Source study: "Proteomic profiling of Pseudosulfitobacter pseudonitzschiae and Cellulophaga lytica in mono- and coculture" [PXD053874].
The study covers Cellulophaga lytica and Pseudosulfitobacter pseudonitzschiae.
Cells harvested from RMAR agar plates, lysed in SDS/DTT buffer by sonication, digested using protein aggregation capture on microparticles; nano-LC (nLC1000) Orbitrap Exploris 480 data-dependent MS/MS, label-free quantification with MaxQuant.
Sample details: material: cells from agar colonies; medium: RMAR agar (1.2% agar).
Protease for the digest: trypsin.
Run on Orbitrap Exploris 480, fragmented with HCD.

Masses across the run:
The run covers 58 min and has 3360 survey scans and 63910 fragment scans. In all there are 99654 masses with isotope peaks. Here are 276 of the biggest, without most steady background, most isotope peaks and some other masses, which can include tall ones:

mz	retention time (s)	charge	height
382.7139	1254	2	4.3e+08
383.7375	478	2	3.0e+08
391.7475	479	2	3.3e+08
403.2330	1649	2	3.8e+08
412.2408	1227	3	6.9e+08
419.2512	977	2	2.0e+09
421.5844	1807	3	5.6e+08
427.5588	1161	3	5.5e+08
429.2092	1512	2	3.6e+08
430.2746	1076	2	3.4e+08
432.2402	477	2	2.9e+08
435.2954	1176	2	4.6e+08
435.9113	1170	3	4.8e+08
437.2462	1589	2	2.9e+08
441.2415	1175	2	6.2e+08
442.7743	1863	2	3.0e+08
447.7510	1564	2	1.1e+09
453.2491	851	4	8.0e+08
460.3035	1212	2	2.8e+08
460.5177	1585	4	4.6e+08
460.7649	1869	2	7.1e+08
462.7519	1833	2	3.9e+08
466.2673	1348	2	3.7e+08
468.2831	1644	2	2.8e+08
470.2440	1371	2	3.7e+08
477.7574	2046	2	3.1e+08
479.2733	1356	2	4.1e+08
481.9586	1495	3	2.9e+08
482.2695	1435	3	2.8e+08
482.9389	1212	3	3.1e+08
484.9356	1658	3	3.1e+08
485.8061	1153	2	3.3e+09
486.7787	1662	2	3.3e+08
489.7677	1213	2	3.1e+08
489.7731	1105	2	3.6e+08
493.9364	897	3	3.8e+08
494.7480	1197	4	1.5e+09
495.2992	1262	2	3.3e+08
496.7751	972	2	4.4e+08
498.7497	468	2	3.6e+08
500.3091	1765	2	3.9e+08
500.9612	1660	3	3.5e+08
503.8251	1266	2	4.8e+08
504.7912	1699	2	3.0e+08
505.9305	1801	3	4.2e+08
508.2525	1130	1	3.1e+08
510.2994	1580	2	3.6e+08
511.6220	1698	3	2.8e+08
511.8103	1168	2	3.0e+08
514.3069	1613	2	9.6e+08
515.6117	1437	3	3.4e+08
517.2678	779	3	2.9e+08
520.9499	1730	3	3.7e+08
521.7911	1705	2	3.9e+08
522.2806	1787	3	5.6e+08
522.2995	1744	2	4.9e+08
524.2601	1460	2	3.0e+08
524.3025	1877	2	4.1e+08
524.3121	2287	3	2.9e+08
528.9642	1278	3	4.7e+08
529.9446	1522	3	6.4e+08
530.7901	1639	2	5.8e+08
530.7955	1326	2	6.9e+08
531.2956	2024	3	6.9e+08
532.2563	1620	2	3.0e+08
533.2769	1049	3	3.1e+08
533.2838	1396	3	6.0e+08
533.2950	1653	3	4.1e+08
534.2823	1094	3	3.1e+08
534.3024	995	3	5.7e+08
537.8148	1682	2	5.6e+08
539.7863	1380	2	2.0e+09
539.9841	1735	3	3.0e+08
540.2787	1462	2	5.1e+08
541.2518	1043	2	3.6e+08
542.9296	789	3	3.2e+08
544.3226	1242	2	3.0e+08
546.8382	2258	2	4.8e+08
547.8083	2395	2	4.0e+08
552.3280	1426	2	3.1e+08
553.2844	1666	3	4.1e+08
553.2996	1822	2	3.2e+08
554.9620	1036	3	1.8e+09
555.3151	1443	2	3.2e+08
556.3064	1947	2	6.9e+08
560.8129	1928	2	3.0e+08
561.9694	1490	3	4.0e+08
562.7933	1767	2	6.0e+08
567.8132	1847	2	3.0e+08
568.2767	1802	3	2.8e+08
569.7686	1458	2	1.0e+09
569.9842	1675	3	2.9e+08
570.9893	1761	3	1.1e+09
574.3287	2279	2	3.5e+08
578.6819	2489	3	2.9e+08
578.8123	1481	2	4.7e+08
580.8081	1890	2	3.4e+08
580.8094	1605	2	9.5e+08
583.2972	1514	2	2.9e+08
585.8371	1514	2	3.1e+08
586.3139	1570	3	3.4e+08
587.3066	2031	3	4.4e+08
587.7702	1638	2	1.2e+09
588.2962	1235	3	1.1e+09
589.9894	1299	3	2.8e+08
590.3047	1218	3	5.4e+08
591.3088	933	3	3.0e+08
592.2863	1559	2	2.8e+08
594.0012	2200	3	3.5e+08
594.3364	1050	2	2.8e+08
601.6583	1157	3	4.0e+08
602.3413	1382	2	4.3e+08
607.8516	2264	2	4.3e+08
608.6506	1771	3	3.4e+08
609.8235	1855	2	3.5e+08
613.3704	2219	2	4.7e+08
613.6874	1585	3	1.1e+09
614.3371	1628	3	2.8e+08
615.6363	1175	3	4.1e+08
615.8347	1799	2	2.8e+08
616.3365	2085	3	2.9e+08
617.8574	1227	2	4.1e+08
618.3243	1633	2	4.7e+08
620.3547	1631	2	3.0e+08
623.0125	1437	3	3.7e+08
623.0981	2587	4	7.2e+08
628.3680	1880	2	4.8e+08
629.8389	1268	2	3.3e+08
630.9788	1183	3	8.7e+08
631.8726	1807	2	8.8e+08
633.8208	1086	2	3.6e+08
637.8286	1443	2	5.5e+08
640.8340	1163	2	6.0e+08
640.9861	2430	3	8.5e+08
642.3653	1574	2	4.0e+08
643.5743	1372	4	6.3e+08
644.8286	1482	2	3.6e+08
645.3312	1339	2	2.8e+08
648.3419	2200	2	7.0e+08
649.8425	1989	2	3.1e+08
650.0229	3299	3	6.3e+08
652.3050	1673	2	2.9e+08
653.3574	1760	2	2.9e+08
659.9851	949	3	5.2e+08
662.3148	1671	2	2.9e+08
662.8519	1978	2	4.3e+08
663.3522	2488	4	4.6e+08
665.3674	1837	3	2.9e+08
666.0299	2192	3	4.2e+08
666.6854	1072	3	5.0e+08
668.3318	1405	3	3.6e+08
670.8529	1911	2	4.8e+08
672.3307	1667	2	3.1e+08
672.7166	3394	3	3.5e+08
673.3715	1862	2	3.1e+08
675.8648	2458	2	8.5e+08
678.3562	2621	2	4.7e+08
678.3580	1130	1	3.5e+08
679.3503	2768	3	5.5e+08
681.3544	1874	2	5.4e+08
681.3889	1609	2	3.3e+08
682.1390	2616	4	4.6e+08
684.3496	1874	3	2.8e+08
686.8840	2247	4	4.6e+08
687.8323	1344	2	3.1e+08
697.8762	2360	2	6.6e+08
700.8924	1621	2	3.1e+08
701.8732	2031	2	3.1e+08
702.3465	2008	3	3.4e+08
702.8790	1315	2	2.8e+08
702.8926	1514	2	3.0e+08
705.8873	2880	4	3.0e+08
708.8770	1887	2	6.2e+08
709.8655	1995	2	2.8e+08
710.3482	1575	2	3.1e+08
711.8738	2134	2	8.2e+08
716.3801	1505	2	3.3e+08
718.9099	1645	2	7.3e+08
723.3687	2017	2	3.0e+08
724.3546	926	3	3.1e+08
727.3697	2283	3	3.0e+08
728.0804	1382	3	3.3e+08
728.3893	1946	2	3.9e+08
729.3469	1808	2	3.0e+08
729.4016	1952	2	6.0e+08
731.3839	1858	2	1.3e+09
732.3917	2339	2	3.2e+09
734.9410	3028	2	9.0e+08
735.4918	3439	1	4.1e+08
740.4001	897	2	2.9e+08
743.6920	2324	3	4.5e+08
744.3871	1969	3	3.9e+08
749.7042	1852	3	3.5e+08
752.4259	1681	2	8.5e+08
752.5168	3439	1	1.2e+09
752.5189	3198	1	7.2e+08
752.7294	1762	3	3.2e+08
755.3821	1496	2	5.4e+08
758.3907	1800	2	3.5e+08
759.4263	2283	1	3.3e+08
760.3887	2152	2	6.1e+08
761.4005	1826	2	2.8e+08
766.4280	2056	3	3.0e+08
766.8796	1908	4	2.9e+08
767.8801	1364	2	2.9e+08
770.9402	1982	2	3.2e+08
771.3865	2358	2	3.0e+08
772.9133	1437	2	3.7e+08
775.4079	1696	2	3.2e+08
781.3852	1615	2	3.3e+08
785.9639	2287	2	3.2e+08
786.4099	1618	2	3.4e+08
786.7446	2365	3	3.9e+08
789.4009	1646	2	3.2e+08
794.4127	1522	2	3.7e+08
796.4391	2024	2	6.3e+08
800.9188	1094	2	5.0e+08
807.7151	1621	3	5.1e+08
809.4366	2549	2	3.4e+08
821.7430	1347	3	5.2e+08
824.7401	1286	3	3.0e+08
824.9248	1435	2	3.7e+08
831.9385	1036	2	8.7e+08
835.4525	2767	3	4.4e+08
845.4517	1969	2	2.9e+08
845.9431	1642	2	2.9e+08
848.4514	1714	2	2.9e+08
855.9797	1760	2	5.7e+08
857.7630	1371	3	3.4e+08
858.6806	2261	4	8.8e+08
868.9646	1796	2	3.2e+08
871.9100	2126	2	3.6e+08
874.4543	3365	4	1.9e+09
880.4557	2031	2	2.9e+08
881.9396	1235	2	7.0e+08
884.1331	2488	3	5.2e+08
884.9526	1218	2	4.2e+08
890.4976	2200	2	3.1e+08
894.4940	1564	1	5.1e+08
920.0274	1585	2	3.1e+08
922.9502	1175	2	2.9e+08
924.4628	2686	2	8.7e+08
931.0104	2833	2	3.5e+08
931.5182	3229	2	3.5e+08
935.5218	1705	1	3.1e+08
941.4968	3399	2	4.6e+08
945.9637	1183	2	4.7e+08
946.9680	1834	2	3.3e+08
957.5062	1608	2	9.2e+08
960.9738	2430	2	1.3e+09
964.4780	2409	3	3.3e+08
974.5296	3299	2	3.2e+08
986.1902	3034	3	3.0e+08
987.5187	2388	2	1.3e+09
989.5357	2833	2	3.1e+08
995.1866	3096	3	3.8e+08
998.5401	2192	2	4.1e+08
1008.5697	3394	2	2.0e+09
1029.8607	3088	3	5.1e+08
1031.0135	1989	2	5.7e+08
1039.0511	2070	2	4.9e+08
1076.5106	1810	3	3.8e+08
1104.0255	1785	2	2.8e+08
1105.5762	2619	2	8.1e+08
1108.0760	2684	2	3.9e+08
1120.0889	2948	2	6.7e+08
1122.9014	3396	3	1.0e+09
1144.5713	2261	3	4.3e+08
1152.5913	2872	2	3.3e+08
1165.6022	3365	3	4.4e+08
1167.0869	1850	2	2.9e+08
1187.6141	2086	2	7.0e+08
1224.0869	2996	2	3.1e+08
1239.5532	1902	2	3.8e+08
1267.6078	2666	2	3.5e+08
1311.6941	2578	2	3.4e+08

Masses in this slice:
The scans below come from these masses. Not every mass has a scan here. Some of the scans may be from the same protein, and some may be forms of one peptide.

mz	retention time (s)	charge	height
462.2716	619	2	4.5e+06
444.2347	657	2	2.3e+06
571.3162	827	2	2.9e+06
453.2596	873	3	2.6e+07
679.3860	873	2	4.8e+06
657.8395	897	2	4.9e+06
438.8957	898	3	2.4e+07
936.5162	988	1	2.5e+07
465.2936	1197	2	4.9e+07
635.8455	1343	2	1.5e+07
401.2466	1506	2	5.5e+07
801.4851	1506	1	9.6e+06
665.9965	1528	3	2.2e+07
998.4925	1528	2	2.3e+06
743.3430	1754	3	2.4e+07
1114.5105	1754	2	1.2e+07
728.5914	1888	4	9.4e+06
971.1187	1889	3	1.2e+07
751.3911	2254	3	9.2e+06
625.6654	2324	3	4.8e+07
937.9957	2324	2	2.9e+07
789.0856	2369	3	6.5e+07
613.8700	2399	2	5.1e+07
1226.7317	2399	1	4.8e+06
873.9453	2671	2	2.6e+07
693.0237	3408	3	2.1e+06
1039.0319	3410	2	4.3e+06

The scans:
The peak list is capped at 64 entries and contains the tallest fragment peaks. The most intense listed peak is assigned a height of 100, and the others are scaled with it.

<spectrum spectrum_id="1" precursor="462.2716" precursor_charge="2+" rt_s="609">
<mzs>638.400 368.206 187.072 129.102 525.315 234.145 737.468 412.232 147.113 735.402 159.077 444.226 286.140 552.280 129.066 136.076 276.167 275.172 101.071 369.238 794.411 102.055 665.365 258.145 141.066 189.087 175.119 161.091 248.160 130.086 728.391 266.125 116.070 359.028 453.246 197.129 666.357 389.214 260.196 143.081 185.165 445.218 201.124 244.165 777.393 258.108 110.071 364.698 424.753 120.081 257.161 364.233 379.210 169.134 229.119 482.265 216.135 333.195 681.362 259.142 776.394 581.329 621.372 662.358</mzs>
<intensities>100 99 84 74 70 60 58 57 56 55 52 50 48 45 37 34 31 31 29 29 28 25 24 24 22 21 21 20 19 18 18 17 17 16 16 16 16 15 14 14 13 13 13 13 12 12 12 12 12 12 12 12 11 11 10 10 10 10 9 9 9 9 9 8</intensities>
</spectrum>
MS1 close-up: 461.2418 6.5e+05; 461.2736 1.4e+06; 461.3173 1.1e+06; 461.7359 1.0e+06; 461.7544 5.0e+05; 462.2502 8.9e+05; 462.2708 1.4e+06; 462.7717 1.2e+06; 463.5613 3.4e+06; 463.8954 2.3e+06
ID: GEVLIHQK
Confidence: firm
Protein: UDP-N-acetylglucosamine 1-carboxyvinyltransferase (murA, F0REH6)
Annotated peaks:
- 101.071: imm(Q)
- 102.055: imm(E)
- 110.071: imm(H)
- 129.102: y1-18
- 130.086: y1-17
- 147.113: y1
- 159.077: a2
- 187.072: b2
- 257.161: y2-18
- 258.145: a3
- 275.172: y2
- 286.140: b3
- 364.233: int(LIH)
- 369.238: y6^2
- 379.210: int(IHQ)
- 389.214: b7^2
- 412.232: y3
- 424.753: y7-18^2
- 525.315: y4
- 621.372: y5-17
- 638.400: y5
- 737.468: y6

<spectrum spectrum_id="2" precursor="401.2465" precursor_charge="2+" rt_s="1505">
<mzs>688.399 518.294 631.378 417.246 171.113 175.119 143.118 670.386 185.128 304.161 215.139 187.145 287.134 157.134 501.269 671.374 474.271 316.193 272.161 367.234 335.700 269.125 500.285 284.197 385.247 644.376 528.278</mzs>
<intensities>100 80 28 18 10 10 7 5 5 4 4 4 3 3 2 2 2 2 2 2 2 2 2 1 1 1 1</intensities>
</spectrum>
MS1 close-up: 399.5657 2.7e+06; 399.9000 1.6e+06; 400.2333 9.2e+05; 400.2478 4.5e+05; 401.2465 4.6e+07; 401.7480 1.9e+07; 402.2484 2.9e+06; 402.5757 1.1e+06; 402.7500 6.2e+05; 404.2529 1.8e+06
ID: LGITLER
Confidence: firm
Protein: UDP-N-acetylglucosamine 1-carboxyvinyltransferase (murA, F0REH6)
Annotated peaks:
- 143.118: a2
- 171.113: b2
- 175.119: y1
- 187.145: int(IT-28)
- 215.139: int(IT)
- 272.161: int(GIT)
- 284.197: b3
- 287.134: y2-17
- 304.161: y2
- 316.193: y5^2
- 335.700: y6-18^2
- 367.234: b4-18
- 385.247: b4
- 417.246: y3
- 500.285: y4-18
- 501.269: y4-17
- 518.294: y4
- 631.378: y5
- 670.386: y6-18
- 671.374: y6-17
- 688.399: y6

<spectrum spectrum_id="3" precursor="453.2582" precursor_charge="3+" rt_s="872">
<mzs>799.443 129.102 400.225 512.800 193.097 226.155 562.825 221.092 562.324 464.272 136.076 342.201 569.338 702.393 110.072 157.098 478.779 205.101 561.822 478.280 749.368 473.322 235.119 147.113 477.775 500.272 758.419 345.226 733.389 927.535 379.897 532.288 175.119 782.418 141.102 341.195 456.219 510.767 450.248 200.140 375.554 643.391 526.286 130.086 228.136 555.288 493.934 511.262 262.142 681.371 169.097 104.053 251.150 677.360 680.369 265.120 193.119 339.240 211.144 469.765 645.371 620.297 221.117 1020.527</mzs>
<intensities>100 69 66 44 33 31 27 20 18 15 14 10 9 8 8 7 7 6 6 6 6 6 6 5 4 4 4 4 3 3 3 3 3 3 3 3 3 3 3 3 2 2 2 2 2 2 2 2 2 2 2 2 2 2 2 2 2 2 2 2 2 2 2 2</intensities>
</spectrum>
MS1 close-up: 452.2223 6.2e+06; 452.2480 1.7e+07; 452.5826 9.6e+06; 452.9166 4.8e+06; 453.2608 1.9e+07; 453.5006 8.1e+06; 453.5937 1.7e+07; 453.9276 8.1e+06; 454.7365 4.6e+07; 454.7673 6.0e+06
ID: GYIPKPGGDKIGR
Confidence: firm
Protein: UDP-N-acetylglucosamine 1-carboxyvinyltransferase (murA, F0REH6)
Annotated peaks:
- 136.076: imm(Y)
- 175.119: y1
- 193.097: a2
- 211.144: int(IP)
- 221.092: b2
- 226.155: int(PK)
- 339.240: int(IPK)
- 342.201: y10^3
- 345.226: y3
- 379.897: y11^3
- 400.225: y8^2
- 464.272: y9^2
- 473.322: y4
- 512.800: y10^2
- 569.338: y11^2
- 645.371: y6
- 702.393: y7
- 782.418: y8-17
- 799.443: y8
- 927.535: y9
Likely interfering peptide: SKPHLNIGTIGHVDHGK [z=4] - y1 147.113, y3 341.195, b4 450.248, y4 456.219, y5 555.288, y7 749.368, y10 1020.527

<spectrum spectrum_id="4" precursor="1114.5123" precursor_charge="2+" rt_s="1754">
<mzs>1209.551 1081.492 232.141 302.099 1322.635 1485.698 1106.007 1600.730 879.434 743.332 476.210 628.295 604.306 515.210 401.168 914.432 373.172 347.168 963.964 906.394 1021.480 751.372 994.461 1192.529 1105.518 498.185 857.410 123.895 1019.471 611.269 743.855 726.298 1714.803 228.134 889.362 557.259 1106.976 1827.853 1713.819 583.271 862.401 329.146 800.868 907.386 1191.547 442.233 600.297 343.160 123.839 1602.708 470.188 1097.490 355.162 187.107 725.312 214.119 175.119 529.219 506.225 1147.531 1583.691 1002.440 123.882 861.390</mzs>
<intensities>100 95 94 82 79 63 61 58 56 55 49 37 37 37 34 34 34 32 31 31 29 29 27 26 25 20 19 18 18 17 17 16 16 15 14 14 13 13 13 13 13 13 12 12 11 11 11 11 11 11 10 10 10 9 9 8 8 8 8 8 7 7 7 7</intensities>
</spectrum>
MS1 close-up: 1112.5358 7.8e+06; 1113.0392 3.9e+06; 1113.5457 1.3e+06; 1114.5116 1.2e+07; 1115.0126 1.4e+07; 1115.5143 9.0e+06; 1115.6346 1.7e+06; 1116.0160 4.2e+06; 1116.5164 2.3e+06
ID: ADDVNLDYLQSDQFKEDGR
Confidence: firm
Protein: UDP-N-acetylglucosamine 1-carboxyvinyltransferase (murA, F0REH6)
Annotated peaks:
- 175.119: y1
- 214.119: int(VN)
- 228.134: int(NL)
- 232.141: y2
- 302.099: b3
- 329.146: int(DVN)
- 343.160: int(NLD)
- 347.168: y3
- 373.172: a4
- 401.168: b4
- 442.233: int(DVNL)
- 476.210: y4
- 498.185: b5-17
- 506.225: int(NLDY)
- 515.210: b5
- 600.297: a6
- 604.306: y5
- 611.269: b6-17
- 628.295: b6
- 725.312: b7-18
- 726.298: b7-17
- 751.372: y6
- 800.868: y13^2
- 857.410: y14^2
- 862.401: y7-17
- 879.434: y7
- 889.362: b8-17
- 906.394: b8
- 914.432: y15^2
- 963.964: y16^2
- 994.461: y8
- 1002.440: b9-17
- 1019.471: b9
- 1021.480: y17^2
- 1081.492: y9
- 1106.007: precursor-17^2
- 1147.531: b10
- 1191.547: y10-18
- 1192.529: y10-17
- 1209.551: y10
- 1322.635: y11
- 1485.698: y12
- 1583.691: y13-17
- 1600.730: y13
- 1713.819: y14
- 1827.853: y15

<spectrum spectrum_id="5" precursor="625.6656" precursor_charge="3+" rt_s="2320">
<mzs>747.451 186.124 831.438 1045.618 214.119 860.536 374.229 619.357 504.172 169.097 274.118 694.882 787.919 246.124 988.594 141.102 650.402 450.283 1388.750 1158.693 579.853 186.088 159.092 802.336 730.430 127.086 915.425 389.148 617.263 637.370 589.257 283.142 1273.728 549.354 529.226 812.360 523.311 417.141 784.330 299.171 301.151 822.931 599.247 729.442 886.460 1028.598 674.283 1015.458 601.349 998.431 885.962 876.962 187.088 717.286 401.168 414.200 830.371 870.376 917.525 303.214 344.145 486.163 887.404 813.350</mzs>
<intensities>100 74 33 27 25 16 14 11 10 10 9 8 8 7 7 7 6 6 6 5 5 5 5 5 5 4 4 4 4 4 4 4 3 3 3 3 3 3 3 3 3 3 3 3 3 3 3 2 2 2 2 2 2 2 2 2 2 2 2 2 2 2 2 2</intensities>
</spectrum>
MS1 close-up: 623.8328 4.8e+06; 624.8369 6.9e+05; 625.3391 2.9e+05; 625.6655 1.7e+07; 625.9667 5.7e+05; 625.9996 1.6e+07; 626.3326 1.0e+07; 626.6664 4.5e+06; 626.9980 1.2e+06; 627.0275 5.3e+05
ID: NVSWDDLGQIPTVFRK
Confidence: firm
Protein: UDP-N-acetylglucosamine 1-carboxyvinyltransferase (murA, F0REH6)
Annotated peaks:
- 159.092: imm(W)
- 186.088: int(GQ)
- 186.124: a2
- 214.119: b2
- 246.124: int(SW-28)
- 274.118: int(SW)
- 283.142: b3-18
- 299.171: int(LGQ)
- 301.151: b3
- 303.214: y2
- 344.145: int(DDL)
- 374.229: y6^2
- 389.148: int(SWD)
- 401.168: int(DDLG)
- 414.200: int(DLGQ)
- 417.141: int(WDD)
- 450.283: y3
- 504.172: int(SWDD)
- 523.311: y9^2
- 549.354: y4
- 579.853: y10^2
- 601.349: int(PTVFR)
- 637.370: y11^2
- 650.402: y5
- 694.882: y12^2
- 717.286: b6
- 729.442: y6-18
- 730.430: y6-17
- 747.451: y6
- 787.919: y13^2
- 812.360: b7-18
- 813.350: b7-17
- 822.931: y14-17^2
- 830.371: b7
- 831.438: y14^2
- 860.536: y7
- 988.594: y8
- 998.431: b9-17
- 1015.458: b9
- 1028.598: y9-17
- 1045.618: y9
- 1158.693: y10
- 1273.728: y11
- 1388.750: y12

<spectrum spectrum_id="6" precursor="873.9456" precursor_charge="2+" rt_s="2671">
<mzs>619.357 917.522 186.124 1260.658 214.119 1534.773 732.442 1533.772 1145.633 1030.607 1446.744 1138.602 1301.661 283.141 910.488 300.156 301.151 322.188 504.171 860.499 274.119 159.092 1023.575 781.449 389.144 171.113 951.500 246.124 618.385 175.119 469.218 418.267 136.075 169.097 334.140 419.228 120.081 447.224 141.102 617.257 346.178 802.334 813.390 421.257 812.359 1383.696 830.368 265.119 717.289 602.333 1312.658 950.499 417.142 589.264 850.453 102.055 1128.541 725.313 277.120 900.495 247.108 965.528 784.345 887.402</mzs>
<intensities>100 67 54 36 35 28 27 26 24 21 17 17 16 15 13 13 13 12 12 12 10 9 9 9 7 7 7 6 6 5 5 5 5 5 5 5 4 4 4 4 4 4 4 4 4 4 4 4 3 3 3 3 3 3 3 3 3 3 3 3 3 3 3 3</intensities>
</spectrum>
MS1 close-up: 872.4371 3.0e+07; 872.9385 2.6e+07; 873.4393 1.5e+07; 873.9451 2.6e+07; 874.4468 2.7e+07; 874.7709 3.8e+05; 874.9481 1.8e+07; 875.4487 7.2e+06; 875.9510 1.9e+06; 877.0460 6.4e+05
Relative to scan 5, the neutral mass is about 128.10 Da lighter. Shared peaks include scan 5's b2, b3, b6 and b7. Moved by the same mass: that scan's y2 to 175.119 (y1 here), y3 to 322.188 (y2 here), y4 to 421.257 (y3 here), y6 to 619.357 (y5 here), y7 to 732.442 (y6 here).
ID: NVSWDDLGQIPTVFR
Confidence: firm
Protein: UDP-N-acetylglucosamine 1-carboxyvinyltransferase (murA, F0REH6)
Annotated peaks:
- 120.081: imm(F)
- 159.092: imm(W)
- 171.113: int(LG)
- 175.119: y1
- 186.124: a2
- 214.119: b2
- 246.124: int(SW-28)
- 274.119: int(SW)
- 283.141: b3-18
- 301.151: b3
- 322.188: y2
- 389.144: int(SWD)
- 417.142: int(WDD)
- 421.257: y3
- 469.218: b4-18
- 504.171: int(SWDD)
- 602.333: y5-17
- 619.357: y5
- 717.289: b6
- 732.442: y6
- 812.359: b7-18
- 830.368: b7
- 860.499: y7
- 900.495: y8-17
- 917.522: y8
- 1030.607: y9
- 1128.541: b10
- 1145.633: y10
- 1260.658: y11
- 1446.744: y12
- 1533.772: y13
- 1534.773: y13 iso1

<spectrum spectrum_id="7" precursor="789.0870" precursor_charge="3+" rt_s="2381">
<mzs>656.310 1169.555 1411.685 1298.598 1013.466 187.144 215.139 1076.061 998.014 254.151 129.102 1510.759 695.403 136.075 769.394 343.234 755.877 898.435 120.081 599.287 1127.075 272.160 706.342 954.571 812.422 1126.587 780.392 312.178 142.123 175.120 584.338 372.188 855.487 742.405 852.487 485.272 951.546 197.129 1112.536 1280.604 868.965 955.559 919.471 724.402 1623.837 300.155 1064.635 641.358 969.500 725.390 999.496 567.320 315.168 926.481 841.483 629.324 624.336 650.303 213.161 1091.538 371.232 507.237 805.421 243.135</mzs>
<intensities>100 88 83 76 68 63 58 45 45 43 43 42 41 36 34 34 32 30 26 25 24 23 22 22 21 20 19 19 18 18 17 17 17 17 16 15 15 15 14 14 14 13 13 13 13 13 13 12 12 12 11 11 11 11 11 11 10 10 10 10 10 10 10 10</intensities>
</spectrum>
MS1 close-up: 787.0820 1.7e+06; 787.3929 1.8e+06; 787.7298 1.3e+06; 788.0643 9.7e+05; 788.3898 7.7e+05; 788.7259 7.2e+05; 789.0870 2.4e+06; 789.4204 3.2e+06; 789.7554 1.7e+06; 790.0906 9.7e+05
ID: ITGVGSNLLVIEGVDELGGTEHR
Confidence: firm
Protein: UDP-N-acetylglucosamine 1-carboxyvinyltransferase (murA, F0REH6)
Annotated peaks:
- 175.120: y1
- 187.144: a2
- 197.129: b2-18
- 213.161: int(LV)
- 215.139: b2
- 243.135: int(IE)
- 254.151: b3-18
- 272.160: b3
- 300.155: int(IEG)
- 312.178: y2
- 315.168: int(SNL)
- 343.234: a4
- 371.232: b4
- 372.188: int(GSNL)
- 507.237: y9^2
- 599.287: y5
- 629.324: b7
- 656.310: y6
- 706.342: y13^2
- 724.402: b8-18
- 725.390: b8-17
- 742.405: b8
- 755.877: y14^2
- 769.394: y7
- 812.422: y15^2
- 855.487: b9
- 868.965: y16^2
- 898.435: y8
- 954.571: b10
- 969.500: y18^2
- 998.014: y19^2
- 1013.466: y9
- 1076.061: y21^2
- 1112.536: y10
- 1126.587: y22^2
- 1169.555: y11
- 1280.604: y12-18
- 1298.598: y12
- 1411.685: y13
- 1510.759: y14
- 1623.837: y15

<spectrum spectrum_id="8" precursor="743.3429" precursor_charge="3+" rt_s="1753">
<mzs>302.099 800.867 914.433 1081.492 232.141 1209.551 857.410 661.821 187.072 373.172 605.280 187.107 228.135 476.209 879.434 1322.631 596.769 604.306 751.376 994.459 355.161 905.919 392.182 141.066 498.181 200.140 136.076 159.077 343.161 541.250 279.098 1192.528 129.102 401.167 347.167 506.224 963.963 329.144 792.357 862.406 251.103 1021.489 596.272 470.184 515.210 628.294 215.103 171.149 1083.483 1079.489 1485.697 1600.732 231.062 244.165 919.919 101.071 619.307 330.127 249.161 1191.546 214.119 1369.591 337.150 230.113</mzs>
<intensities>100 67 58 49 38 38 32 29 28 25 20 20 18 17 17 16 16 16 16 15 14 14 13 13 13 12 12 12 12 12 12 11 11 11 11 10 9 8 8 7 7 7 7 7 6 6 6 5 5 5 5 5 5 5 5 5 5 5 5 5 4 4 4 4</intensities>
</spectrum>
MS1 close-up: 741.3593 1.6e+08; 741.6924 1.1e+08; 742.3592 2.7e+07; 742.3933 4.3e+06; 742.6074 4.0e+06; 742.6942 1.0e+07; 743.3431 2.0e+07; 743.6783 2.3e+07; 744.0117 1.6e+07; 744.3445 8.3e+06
The same neutral mass as scan 4, in a different charge state and at about the same time. Recurring here: scan 4's y10, y11, y12, y13, y13^2, y14^2, y15^2 and y16^2.
ID: ADDVNLDYLQSDQFKEDGR
Confidence: firm
Protein: UDP-N-acetylglucosamine 1-carboxyvinyltransferase (murA, F0REH6)
Annotated peaks:
- 101.071: imm(Q)
- 136.076: imm(Y)
- 159.077: a2
- 187.072: b2
- 187.107: int(DV-28)
- 200.140: int(NL-28)
- 214.119: int(VN)
- 215.103: int(DV)
- 228.135: int(NL)
- 231.062: int(DD)
- 232.141: y2
- 251.103: int(DY-28)
- 279.098: int(DY)
- 302.099: b3
- 329.144: int(DVN)
- 330.127: int(DDV)
- 343.161: int(NLD)
- 347.167: y3
- 373.172: a4
- 392.182: int(LDY)
- 401.167: b4
- 476.209: y4
- 498.181: b5-17
- 506.224: int(NLDY)
- 515.210: b5
- 541.250: y9^2
- 596.272: y10-18^2
- 596.769: y10-17^2
- 604.306: y5
- 605.280: y10^2
- 628.294: b6
- 661.821: y11^2
- 751.376: y6
- 792.357: y13-17^2
- 800.867: y13^2
- 857.410: y14^2
- 862.406: y7-17
- 879.434: y7
- 905.919: y15-17^2
- 914.433: y15^2
- 963.963: y16^2
- 994.459: y8
- 1081.492: y9
- 1191.546: y10-18
- 1192.528: y10-17
- 1209.551: y10
- 1322.631: y11
- 1485.697: y12
- 1600.732: y13

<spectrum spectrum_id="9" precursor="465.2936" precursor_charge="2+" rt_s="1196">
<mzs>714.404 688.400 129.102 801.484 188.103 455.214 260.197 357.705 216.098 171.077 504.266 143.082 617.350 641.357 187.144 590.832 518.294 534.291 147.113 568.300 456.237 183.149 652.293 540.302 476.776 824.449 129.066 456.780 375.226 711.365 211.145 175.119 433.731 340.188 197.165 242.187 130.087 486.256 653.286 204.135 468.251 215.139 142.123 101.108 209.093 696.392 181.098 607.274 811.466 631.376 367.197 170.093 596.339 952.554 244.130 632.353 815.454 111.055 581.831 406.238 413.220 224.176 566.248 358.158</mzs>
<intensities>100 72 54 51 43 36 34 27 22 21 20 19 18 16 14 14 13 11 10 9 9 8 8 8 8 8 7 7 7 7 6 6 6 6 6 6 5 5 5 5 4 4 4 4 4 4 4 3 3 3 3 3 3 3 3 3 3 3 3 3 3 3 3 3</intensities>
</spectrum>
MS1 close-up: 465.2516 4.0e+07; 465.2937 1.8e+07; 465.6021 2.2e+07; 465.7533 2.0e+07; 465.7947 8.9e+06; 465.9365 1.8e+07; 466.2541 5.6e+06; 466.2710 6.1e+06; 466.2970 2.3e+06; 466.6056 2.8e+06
Compared with scan 2, the neutral mass is about 128.09 Da heavier. The peaks in common include scan 2's y1, y4, y5 and y6.
ID: KLGITLER
Confidence: firm
Protein: UDP-N-acetylglucosamine 1-carboxyvinyltransferase (murA, F0REH6)
Annotated peaks:
- 101.108: a1
- 175.119: y1
- 224.176: b2-18
- 242.187: b2
- 456.780: precursor-17^2
- 518.294: y4
- 631.376: y5
- 688.400: y6
- 801.484: y7
Likely interfering peptide: NTPIEDLK [z=2] - y1 147.113, b2 216.098, y2 260.197, y3 375.226, y4 504.266, y5 617.350, y6 714.404, y7 815.454

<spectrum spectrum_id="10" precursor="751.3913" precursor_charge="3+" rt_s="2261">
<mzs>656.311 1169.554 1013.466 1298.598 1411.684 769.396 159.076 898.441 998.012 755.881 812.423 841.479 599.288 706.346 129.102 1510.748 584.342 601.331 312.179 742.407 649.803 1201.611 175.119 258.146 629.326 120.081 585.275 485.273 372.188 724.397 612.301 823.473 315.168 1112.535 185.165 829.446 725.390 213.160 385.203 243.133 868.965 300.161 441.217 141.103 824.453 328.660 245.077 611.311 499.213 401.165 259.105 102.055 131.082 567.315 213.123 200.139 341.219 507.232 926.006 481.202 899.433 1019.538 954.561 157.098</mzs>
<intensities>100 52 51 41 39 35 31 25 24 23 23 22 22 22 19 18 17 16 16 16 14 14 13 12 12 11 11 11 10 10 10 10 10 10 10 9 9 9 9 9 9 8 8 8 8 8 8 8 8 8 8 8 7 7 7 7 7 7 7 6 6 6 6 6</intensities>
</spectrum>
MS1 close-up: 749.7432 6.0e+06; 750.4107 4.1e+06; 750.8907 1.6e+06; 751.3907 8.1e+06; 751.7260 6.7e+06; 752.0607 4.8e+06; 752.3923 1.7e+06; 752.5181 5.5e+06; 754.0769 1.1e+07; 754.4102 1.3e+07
Against scan 7, this peptide measures about 113.09 Da lighter. Shared peaks include that scan's y12, y13, y13^2, y14, y14^2, y15^2, y16^2 and y19^2. Moved by the same mass: that scan's b3 to 159.076 (b2 here), b4 to 258.146 (b3 here), b8 to 629.326 (b7 here), b9 to 742.407 (b8 here), b10 to 841.479 (b9 here).
ID: TGVGSNLLVIEGVDELGGTEHR
Confidence: firm
Protein: UDP-N-acetylglucosamine 1-carboxyvinyltransferase (murA, F0REH6)
Annotated peaks:
- 102.055: imm(E)
- 129.102: int(GV-28)
- 131.082: a2
- 157.098: int(GV)
- 159.076: b2
- 175.119: y1
- 185.165: int(LV-28)
- 213.160: int(LV)
- 243.133: int(IE)
- 245.077: int(DE)
- 258.146: b3
- 259.105: int(GSN)
- 312.179: y2
- 315.168: b4
- 328.660: y6^2
- 341.219: int(NLL)
- 372.188: int(GSNL)
- 385.203: y7^2
- 401.165: int(EGVD)
- 441.217: y3
- 499.213: b6-17
- 507.232: y9^2
- 585.275: y11^2
- 599.288: y5
- 601.331: a7
- 611.311: b7-18
- 612.301: b7-17
- 629.326: b7
- 649.803: y12^2
- 656.311: y6
- 706.346: y13^2
- 724.397: b8-18
- 725.390: b8-17
- 742.407: b8
- 755.881: y14^2
- 769.396: y7
- 812.423: y15^2
- 823.473: b9-18
- 824.453: b9-17
- 841.479: b9
- 868.965: y16^2
- 898.441: y8
- 954.561: b10
- 998.012: y19^2
- 1013.466: y9
- 1112.535: y10
- 1169.554: y11
- 1298.598: y12
- 1411.684: y13
- 1510.748: y14

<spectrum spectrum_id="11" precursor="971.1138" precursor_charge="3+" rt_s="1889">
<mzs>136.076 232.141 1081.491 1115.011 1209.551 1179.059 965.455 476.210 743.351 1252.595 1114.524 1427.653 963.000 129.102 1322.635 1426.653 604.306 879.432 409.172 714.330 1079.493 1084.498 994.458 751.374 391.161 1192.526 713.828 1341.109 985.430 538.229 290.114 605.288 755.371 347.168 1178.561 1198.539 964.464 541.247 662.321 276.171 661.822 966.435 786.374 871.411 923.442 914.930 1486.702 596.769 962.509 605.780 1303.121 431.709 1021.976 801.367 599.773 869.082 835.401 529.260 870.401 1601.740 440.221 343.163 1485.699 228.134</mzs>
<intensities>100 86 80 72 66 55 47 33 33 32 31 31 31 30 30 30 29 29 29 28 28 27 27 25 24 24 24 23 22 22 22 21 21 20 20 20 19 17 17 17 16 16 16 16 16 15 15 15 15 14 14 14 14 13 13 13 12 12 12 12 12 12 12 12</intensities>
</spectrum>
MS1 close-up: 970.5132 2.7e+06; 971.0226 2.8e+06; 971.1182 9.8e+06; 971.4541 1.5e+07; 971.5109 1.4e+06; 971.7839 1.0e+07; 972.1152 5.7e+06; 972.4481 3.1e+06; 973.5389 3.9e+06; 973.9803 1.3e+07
Against scan 4, the neutral mass is about 683.31 Da heavier. Shared peaks include scan 4's y5, y6, y7, y8, y9, y10, y11 and y12. Moved by the same mass: scan 4's b3 to 985.430 (b9 here), b4 to 1084.498 (b10 here), b5 to 1198.539 (b11 here).
ID: GSYTFKADDVNLDYLQSDQFKEDGR
Confidence: good
Protein: UDP-N-acetylglucosamine 1-carboxyvinyltransferase (murA, F0REH6)
Annotated peaks:
- 136.076: imm(Y)
- 228.134: int(NL)
- 232.141: y2
- 276.171: int(FK)
- 290.114: b3-18
- 343.163: int(NLD)
- 347.168: y3
- 391.161: b4-18
- 409.172: b4
- 431.709: y7-17^2
- 440.221: y7^2
- 476.210: y4
- 538.229: b5-18
- 541.247: y9^2
- 596.769: y10-17^2
- 599.773: b11^2
- 604.306: y5
- 661.822: y11^2
- 662.321: y11^2 iso1
- 713.828: b13^2
- 714.330: b13^2 iso1
- 743.351: y12^2
- 751.374: y6
- 755.371: b7
- 870.401: b8
- 879.432: y7
- 985.430: b9
- 994.458: y8
- 1081.491: y9
- 1084.498: b10
- 1178.561: y20^2
- 1179.059: y20^2 iso1
- 1192.526: y10-17
- 1198.539: b11
- 1209.551: y10
- 1322.635: y11
- 1426.653: b13
- 1427.653: y24^2
- 1485.699: y12
- 1486.702: y12 iso1

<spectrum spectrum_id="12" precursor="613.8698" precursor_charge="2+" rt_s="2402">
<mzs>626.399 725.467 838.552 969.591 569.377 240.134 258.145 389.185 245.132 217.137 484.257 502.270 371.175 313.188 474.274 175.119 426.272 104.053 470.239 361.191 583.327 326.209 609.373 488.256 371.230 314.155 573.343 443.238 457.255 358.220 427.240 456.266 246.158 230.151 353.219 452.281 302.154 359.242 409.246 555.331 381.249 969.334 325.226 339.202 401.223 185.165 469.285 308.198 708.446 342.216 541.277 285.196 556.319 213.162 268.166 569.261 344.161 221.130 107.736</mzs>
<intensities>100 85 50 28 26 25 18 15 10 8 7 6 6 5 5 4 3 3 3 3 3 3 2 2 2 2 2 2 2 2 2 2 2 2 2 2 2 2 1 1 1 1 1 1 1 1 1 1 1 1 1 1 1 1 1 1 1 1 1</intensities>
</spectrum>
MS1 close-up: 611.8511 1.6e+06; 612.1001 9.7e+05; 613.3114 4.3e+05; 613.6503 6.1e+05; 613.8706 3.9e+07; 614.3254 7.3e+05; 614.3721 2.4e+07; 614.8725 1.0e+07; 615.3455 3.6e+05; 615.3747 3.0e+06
ID: GSIMLVGPLLAR
Confidence: firm
Protein: UDP-N-acetylglucosamine 1-carboxyvinyltransferase (murA, F0REH6)
Annotated peaks:
- 104.053: imm(M)
- 175.119: y1
- 185.165: int(LV-28)
- 213.162: int(LV)
- 217.137: int(IM-28)
- 230.151: a3
- 240.134: b3-18
- 245.132: int(IM)
- 246.158: y2
- 258.145: b3
- 268.166: int(GPL)
- 342.216: y3-17
- 359.242: y3
- 361.191: a4
- 371.175: b4-18
- 381.249: int(GPLL)
- 389.185: b4
- 401.223: int(MLVG)
- 474.274: a5
- 484.257: b5-18
- 502.270: b5
- 569.377: y5
- 583.327: b6-18
- 609.373: y6-17
- 626.399: y6
- 708.446: y7-17
- 725.467: y7
- 838.552: y8
- 969.591: y9

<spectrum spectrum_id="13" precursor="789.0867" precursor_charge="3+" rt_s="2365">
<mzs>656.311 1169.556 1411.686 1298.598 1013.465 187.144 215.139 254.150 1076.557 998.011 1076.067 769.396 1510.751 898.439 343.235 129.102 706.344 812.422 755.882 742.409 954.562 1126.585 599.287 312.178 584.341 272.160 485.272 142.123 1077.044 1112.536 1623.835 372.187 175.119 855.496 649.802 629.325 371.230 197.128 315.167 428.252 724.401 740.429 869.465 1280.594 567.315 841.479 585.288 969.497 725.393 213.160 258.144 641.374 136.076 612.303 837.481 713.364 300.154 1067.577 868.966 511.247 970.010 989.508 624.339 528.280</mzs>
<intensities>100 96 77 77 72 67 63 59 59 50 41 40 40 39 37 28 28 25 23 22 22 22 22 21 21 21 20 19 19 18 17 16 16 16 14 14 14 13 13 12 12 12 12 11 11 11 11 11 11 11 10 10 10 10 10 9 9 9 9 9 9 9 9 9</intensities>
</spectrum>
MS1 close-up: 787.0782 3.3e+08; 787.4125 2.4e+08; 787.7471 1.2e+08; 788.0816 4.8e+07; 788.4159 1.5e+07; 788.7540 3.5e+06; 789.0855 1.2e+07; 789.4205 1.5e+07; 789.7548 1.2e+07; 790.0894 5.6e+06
Same precursor as scan 7 and at about the same time. Recurring here: scan 7's y14, y14^2, y15, y15^2, y16^2, y18^2, y19^2 and y22^2.
ID: ITGVGSNLLVIEGVDELGGTEHR
Confidence: firm
Protein: UDP-N-acetylglucosamine 1-carboxyvinyltransferase (murA, F0REH6)
Annotated peaks:
- 175.119: y1
- 187.144: a2
- 197.128: b2-18
- 213.160: int(LV)
- 215.139: b2
- 254.150: b3-18
- 258.144: int(TGV)
- 272.160: b3
- 300.154: int(IEG)
- 312.178: y2
- 315.167: int(SNL)
- 343.235: a4
- 371.230: b4
- 372.187: int(GSNL)
- 428.252: b5
- 599.287: y5
- 612.303: b7-17
- 629.325: b7
- 649.802: y12^2
- 656.311: y6
- 706.344: y13^2
- 724.401: b8-18
- 742.409: b8
- 755.882: y14^2
- 769.396: y7
- 812.422: y15^2
- 837.481: b9-18
- 855.496: b9
- 868.966: y16^2
- 869.465: y16^2 iso1
- 898.439: y8
- 954.562: b10
- 969.497: y18^2
- 998.011: y19^2
- 1013.465: y9
- 1112.536: y10
- 1126.585: y22^2
- 1169.556: y11
- 1280.594: y12-18
- 1298.598: y12
- 1411.686: y13
- 1510.751: y14
- 1623.835: y15

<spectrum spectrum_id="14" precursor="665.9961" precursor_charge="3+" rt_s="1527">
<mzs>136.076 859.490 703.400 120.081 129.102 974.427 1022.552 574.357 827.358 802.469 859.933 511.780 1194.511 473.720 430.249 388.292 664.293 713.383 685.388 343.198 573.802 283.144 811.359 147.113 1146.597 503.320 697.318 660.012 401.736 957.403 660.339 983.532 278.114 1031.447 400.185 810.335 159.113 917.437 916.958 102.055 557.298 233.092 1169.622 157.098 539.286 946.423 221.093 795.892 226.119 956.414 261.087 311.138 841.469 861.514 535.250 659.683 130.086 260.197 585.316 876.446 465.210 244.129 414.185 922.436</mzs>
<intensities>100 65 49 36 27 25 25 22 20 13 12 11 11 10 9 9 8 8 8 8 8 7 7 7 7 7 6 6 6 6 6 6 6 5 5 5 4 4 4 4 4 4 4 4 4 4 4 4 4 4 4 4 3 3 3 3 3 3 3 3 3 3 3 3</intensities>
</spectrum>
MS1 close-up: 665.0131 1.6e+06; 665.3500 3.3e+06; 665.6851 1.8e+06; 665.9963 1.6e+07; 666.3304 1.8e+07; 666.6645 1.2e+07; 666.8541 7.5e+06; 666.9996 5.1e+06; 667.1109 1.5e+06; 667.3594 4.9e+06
ID: YNKEEYFYGVEADKLK
Confidence: firm
Protein: UDP-N-acetylglucosamine 1-carboxyvinyltransferase (murA, F0REH6)
Annotated peaks:
- 102.055: imm(E)
- 120.081: imm(F)
- 129.102: y1-18
- 130.086: y1-17
- 136.076: imm(Y)
- 147.113: y1
- 157.098: int(GV)
- 221.093: int(YG)
- 244.129: int(DK)
- 260.197: y2
- 261.087: b2-17
- 278.114: b2
- 283.144: int(YF-28)
- 311.138: int(YF)
- 343.198: y6-18^2
- 388.292: y3
- 401.736: y7^2
- 414.185: b6^2
- 430.249: y8^2
- 503.320: y4
- 511.780: y9^2
- 535.250: b4
- 574.357: y5
- 585.316: y10^2
- 664.293: b5
- 685.388: y6-18
- 703.400: y6
- 795.892: y13^2
- 802.469: y7
- 810.335: b6-17
- 827.358: b6
- 859.490: y8
- 859.933: y14^2
- 916.958: y15^2
- 956.414: b7-18
- 957.403: b7-17
- 974.427: b7
- 1022.552: y9
- 1169.622: y10
- 1194.511: b9

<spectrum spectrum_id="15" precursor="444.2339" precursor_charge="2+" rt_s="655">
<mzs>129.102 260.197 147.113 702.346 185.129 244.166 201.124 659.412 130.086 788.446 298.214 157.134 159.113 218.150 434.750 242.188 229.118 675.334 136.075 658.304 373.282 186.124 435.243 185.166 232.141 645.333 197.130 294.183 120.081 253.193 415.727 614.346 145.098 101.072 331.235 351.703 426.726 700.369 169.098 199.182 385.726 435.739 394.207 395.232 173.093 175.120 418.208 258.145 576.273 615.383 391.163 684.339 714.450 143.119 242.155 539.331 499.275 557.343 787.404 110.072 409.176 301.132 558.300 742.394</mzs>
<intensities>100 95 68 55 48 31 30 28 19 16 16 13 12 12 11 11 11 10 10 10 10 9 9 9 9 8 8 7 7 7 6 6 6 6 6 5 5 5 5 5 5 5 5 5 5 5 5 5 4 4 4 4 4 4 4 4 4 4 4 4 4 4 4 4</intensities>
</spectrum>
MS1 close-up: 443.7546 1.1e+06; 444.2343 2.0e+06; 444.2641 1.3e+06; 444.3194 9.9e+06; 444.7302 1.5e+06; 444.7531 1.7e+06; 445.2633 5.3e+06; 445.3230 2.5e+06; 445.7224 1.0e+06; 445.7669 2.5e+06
ID: GKGSYTFK
Confidence: firm
Protein: UDP-N-acetylglucosamine 1-carboxyvinyltransferase (murA, F0REH6)
Annotated peaks:
- 120.081: imm(F)
- 129.102: y1-18
- 130.086: y1-17
- 136.075: imm(Y)
- 147.113: y1
- 169.098: b2-17
- 186.124: b2
- 294.183: y2
- 395.232: y3
- 409.176: int(GSYT)
- 415.727: y7^2
- 558.300: y4
- 576.273: b6-18
- 645.333: y5
- 684.339: y6-18
- 702.346: y6

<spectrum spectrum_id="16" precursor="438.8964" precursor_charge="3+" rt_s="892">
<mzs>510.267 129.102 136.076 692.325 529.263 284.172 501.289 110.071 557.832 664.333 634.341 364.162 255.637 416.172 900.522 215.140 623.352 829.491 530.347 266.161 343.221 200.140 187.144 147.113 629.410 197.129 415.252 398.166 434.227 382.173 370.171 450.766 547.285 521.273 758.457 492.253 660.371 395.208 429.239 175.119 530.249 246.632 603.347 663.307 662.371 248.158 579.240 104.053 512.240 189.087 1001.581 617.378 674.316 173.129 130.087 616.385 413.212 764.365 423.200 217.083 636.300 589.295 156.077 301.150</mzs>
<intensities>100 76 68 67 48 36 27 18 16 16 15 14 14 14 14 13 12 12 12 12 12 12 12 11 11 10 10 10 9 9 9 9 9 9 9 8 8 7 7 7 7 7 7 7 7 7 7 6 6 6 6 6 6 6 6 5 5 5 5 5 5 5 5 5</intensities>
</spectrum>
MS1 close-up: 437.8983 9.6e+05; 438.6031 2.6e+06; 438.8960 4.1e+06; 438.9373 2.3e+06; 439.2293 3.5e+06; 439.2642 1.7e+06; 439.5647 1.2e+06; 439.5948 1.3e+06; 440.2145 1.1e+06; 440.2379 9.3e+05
ID: KGDDIYIPEHK
Confidence: firm
Protein: UDP-N-acetylglucosamine 1-carboxyvinyltransferase (murA, F0REH6)
Annotated peaks:
- 110.071: imm(H)
- 129.102: y1-18
- 130.087: y1-17
- 136.076: imm(Y)
- 147.113: y1
- 246.632: y4-18^2
- 255.637: y4^2
- 266.161: y2-18
- 284.172: y2
- 301.150: b3
- 364.162: int(PEH)
- 395.208: y3-18
- 398.166: b4-18
- 413.212: y3
- 492.253: y4-18
- 510.267: y4
- 512.240: b5-17
- 529.263: b5
- 623.352: y5
- 664.333: a6
- 674.316: b6-18
- 692.325: b6
Likely interfering peptide: AKITAAEVNKLR [z=3] - y1 175.119, b2 200.140, y5 629.410, y6 758.457, y7 829.491, y8 900.522

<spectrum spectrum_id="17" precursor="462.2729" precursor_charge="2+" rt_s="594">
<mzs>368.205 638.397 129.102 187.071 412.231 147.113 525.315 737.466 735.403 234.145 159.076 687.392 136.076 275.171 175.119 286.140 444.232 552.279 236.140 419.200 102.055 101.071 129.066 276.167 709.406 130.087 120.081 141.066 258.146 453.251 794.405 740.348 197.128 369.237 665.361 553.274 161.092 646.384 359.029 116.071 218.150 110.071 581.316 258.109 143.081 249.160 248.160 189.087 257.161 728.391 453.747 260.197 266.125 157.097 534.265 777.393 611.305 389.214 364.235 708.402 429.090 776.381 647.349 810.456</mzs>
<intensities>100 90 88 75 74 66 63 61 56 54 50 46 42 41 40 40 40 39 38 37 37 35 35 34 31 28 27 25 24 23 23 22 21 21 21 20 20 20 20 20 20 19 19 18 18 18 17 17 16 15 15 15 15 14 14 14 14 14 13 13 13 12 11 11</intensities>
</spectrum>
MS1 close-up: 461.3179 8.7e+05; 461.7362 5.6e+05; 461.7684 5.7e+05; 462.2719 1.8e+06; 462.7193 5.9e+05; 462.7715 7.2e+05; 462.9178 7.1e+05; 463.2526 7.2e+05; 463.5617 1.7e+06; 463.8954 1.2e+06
The same precursor as scan 1 and at about the same time. Recurring here: that scan's b7^2, y1, y2, y3, y4, y5, y6 and y6^2.
ID: GEVLIHQK
Confidence: good
Protein: UDP-N-acetylglucosamine 1-carboxyvinyltransferase (murA, F0REH6)
Annotated peaks:
- 101.071: imm(Q)
- 102.055: imm(E)
- 110.071: imm(H)
- 129.102: y1-18
- 130.087: y1-17
- 147.113: y1
- 159.076: a2
- 187.071: b2
- 257.161: y2-18
- 258.146: a3
- 275.171: y2
- 286.140: b3
- 364.235: int(LIH)
- 369.237: y6^2
- 389.214: b7^2
- 412.231: y3
- 525.315: y4
- 638.397: y5
- 737.466: y6
Likely interfering peptide: GAEIYNGAK [z=2] - b2 129.066, y2 218.150, b3 258.109, y5 552.279, y6 665.361, y7 794.405

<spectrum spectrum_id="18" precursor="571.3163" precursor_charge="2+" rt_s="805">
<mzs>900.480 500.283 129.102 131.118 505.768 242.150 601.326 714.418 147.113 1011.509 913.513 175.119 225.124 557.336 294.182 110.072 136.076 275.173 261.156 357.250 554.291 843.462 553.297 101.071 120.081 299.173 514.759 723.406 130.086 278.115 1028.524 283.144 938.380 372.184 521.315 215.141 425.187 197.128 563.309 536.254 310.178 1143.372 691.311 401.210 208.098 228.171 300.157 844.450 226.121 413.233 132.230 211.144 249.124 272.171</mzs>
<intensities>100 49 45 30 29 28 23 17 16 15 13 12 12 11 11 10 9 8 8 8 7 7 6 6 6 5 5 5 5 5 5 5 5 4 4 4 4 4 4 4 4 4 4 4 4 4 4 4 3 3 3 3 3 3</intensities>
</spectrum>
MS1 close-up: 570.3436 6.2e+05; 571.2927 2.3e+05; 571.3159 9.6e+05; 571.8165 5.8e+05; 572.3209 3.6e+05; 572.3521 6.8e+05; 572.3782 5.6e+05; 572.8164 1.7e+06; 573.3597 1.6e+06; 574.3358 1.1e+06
ID: LQGEITPQGAK
Confidence: firm
Protein: UDP-N-acetylglucosamine 1-carboxyvinyltransferase (murA, F0REH6)
Annotated peaks:
- 101.071: imm(Q)
- 129.102: y1-18
- 130.086: y1-17
- 147.113: y1
- 197.128: int(IT-18)
- 215.141: int(IT)
- 225.124: b2-17
- 242.150: b2
- 275.173: y3
- 299.173: b3
- 300.157: int(GEI)
- 413.233: y8-18^2
- 500.283: y5
- 505.768: y10-18^2
- 601.326: y6
- 714.418: y7
- 843.462: y8
- 900.480: y9
- 1011.509: y10-17
- 1028.524: y10

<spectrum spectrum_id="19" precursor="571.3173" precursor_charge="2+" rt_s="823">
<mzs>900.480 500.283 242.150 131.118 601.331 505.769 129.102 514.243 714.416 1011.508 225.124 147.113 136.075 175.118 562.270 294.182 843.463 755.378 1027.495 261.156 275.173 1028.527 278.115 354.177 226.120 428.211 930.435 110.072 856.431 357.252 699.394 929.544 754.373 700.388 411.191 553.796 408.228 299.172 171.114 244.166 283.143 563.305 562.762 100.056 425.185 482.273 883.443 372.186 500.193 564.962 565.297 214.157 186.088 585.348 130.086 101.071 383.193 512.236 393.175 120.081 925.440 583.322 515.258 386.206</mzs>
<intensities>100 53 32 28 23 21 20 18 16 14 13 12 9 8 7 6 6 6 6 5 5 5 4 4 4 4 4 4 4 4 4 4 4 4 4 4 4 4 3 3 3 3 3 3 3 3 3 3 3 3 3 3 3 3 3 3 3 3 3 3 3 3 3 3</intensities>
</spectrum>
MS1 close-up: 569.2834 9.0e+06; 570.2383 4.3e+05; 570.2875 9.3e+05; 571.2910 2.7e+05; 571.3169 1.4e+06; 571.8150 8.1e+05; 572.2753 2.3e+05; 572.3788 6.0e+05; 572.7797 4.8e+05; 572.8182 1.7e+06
The same precursor as scan 18 and at about the same time. Recurring here: that scan's y1, y3, y5, y6, y7, y8, y9 and y10.
ID: LQGEITPQGAK
Confidence: firm
Protein: UDP-N-acetylglucosamine 1-carboxyvinyltransferase (murA, F0REH6)
Annotated peaks:
- 101.071: imm(Q)
- 129.102: y1-18
- 130.086: y1-17
- 147.113: y1
- 186.088: int(QG)
- 214.157: a2
- 225.124: b2-17
- 226.120: int(PQ)
- 242.150: b2
- 275.173: y3
- 283.143: int(PQG)
- 299.172: b3
- 354.177: int(PQGA)
- 386.206: y4-17
- 411.191: b4-17
- 428.211: b4
- 500.283: y5
- 505.769: y10-18^2
- 583.322: y6-18
- 601.331: y6
- 714.416: y7
- 843.463: y8
- 900.480: y9
- 1011.508: y10-17
- 1028.527: y10

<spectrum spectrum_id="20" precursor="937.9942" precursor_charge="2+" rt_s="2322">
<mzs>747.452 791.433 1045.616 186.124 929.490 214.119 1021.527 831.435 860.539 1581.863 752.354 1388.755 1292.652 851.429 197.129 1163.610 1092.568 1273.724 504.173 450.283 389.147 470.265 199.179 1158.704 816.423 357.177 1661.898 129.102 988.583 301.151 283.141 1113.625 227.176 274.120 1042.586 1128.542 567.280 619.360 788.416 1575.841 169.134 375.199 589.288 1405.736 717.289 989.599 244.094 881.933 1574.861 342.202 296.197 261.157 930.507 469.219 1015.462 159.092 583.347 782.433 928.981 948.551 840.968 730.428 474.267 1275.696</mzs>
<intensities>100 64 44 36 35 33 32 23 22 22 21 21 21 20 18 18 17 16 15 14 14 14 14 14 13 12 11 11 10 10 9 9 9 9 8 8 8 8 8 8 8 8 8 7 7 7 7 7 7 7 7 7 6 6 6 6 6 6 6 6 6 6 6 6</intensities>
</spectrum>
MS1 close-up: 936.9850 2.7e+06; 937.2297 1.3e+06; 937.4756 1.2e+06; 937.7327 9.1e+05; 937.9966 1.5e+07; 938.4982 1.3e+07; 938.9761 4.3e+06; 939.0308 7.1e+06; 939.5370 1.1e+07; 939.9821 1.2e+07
Same neutral mass as scan 5, in a different charge state and at about the same time. Shared peaks include scan 5's y6, y7, y8, y9, y10, y11, y12 and y14^2.
ID: NVSWDDLGQIPTVFRK
Confidence: firm
Protein: UDP-N-acetylglucosamine 1-carboxyvinyltransferase (murA, F0REH6)
Annotated peaks:
- 129.102: y1-18
- 159.092: imm(W)
- 186.124: a2
- 214.119: b2
- 274.120: int(SW)
- 283.141: b3-18
- 301.151: b3
- 389.147: int(SWD)
- 450.283: y3
- 469.219: b4-18
- 504.173: int(SWDD)
- 717.289: b6
- 730.428: y6-17
- 747.452: y6
- 831.435: y14^2
- 860.539: y7
- 928.981: precursor-18^2
- 929.490: precursor-17^2
- 988.583: y8
- 1015.462: b9
- 1045.616: y9
- 1128.542: b10
- 1158.704: y10
- 1273.724: y11
- 1388.755: y12

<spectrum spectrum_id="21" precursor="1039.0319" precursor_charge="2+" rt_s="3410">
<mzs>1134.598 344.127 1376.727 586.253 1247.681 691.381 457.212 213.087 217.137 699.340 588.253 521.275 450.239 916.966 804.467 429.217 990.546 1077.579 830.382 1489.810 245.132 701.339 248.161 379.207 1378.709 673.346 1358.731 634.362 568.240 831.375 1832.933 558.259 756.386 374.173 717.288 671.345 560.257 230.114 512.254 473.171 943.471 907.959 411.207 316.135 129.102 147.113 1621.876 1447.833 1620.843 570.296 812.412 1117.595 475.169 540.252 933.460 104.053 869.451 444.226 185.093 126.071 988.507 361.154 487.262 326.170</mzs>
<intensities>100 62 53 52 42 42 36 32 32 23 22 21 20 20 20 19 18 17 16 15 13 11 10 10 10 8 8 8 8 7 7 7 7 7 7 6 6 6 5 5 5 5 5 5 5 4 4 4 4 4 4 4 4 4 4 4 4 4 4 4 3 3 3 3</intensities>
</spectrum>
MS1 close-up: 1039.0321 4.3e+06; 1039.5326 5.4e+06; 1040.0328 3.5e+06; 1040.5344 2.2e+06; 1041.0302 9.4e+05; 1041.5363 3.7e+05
ID: MLPDMIEIGSWIGLAAMTK
Confidence: firm
Protein: UDP-N-acetylglucosamine 1-carboxyvinyltransferase (murA, F0REH6)
Annotated peaks:
- 104.053: imm(M)
- 129.102: y1-18
- 147.113: y1
- 185.093: int(PD-28)
- 213.087: int(PD)
- 217.137: a2
- 245.132: b2
- 248.161: y2
- 326.170: int(LPD)
- 344.127: int(PDM)
- 374.173: int(MIE)
- 379.207: y3
- 429.217: a4
- 444.226: int(IGSW)
- 450.239: y4
- 457.212: b4
- 487.262: y9-17^2
- 521.275: y5
- 560.257: a5
- 586.253: int(PDMIE)
- 588.253: b5
- 634.362: y6
- 673.346: a6
- 691.381: y7
- 699.340: int(PDMIEI)
- 701.339: b6
- 804.467: y8
- 830.382: b7
- 907.959: y17-18^2
- 916.966: y17^2
- 943.471: b8
- 990.546: y9
- 1077.579: y10
- 1134.598: y11
- 1247.681: y12
- 1376.727: y13
- 1489.810: y14
- 1620.843: y15
- 1832.933: y17

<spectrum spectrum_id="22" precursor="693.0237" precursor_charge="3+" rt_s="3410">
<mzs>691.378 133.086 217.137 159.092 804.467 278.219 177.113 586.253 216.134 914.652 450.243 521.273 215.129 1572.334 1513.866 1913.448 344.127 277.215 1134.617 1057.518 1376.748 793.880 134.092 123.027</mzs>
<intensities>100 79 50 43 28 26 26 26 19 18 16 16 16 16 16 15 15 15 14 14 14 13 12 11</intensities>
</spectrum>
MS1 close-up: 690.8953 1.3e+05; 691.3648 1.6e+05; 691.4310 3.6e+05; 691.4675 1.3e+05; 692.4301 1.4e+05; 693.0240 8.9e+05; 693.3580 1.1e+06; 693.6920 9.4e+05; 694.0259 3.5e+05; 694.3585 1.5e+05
The same neutral mass as scan 21, in a different charge state and at about the same time. Shared peaks include scan 21's y4, y5, y7, y8, y11 and y13.
ID: MLPDMIEIGSWIGLAAMTK
Confidence: good
Protein: UDP-N-acetylglucosamine 1-carboxyvinyltransferase (murA, F0REH6)
Annotated peaks:
- 159.092: imm(W)
- 217.137: a2
- 344.127: int(PDM)
- 450.243: y4
- 521.273: y5
- 691.378: y7
- 804.467: y8
- 1134.617: y11
- 1376.748: y13

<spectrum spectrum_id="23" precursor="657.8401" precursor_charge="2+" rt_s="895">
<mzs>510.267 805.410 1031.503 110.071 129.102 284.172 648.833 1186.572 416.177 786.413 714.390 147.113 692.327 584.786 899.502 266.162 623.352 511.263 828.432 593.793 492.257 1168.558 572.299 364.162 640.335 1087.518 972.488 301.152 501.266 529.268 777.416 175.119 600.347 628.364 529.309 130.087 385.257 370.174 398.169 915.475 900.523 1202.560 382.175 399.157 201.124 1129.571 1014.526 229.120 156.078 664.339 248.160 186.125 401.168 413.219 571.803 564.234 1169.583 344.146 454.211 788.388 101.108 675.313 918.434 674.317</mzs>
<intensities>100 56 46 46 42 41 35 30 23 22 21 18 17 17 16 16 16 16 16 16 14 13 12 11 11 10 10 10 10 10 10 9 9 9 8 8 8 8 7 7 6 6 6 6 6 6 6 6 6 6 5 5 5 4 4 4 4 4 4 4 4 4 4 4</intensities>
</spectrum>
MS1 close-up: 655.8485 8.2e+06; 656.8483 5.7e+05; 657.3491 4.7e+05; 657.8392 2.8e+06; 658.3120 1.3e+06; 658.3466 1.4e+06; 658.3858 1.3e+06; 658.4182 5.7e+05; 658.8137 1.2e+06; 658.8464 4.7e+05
The same neutral mass as scan 16, in a different charge state and at about the same time. The peaks in common include that scan's b3, b5, b6, y1, y2, y3, y4 and y5.
ID: KGDDIYIPEHK
Confidence: firm
Protein: UDP-N-acetylglucosamine 1-carboxyvinyltransferase (murA, F0REH6)
Annotated peaks:
- 101.108: a1
- 110.071: imm(H)
- 129.102: y1-18
- 130.087: y1-17
- 147.113: y1
- 186.125: b2
- 266.162: y2-18
- 284.172: y2
- 301.152: b3
- 364.162: int(PEH)
- 398.169: b4-18
- 399.157: b4-17
- 413.219: y3
- 416.177: b4
- 492.257: y4-18
- 501.266: a5
- 510.267: y4
- 529.268: b5
- 584.786: b10^2
- 593.793: y10^2
- 623.352: y5
- 648.833: precursor-18^2
- 674.317: b6-18
- 692.327: b6
- 777.416: a7
- 786.413: y6
- 788.388: b7-17
- 805.410: b7
- 899.502: y7
- 1014.526: y8
- 1031.503: b9
- 1168.558: b10
- 1186.572: y10
Likely interfering peptide: LDDGSNGGAGSPLR [z=2] - y1 175.119, b2 229.120, b3 344.146, y3 385.257, b4 401.168, y5 529.309, y6 600.347, y8 714.390, y9 828.432, y11 972.488, y12 1087.518

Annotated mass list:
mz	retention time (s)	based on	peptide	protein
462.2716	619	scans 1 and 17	GEVLIHQK	murA
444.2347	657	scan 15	GKGSYTFK	murA
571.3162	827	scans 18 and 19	LQGEITPQGAK	murA
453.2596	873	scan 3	GYIPKPGGDKIGR	murA
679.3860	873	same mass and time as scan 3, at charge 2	GYIPKPGGDKIGR	murA
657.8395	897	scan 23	KGDDIYIPEHK	murA
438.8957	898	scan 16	KGDDIYIPEHK	murA
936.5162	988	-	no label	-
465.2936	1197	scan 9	KLGITLER	murA
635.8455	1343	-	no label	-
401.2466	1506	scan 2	LGITLER	murA
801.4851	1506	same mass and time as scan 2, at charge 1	LGITLER	murA
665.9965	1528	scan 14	YNKEEYFYGVEADKLK	murA
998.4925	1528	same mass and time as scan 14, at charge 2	YNKEEYFYGVEADKLK	murA
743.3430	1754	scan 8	ADDVNLDYLQSDQFKEDGR	murA
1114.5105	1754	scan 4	ADDVNLDYLQSDQFKEDGR	murA
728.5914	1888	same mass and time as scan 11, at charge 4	GSYTFKADDVNLDYLQSDQFKEDGR	murA
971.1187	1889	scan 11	GSYTFKADDVNLDYLQSDQFKEDGR	murA
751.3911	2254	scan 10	TGVGSNLLVIEGVDELGGTEHR	murA
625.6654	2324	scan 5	NVSWDDLGQIPTVFRK	murA
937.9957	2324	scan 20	NVSWDDLGQIPTVFRK	murA
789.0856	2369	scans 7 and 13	ITGVGSNLLVIEGVDELGGTEHR	murA
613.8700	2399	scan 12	GSIMLVGPLLAR	murA
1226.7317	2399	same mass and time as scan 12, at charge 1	GSIMLVGPLLAR	murA
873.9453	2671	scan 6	NVSWDDLGQIPTVFR	murA
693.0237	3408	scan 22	MLPDMIEIGSWIGLAAMTK	murA
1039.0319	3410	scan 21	MLPDMIEIGSWIGLAAMTK	murA

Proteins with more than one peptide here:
- Scans 1, 2, 3, 4, 5, 6, 7, 8, 9, 10, 11, 12, 13, 14, 15, 16, 17, 18, 19, 20, 21, 22 and 23: 16 peptides of UDP-N-acetylglucosamine 1-carboxyvinyltransferase (murA, F0REH6). These scans cover residues 12-22, 68-94, 98-109, 113-125, 144-159, 212-253, 260-293 and 334-341 of its 435 residues.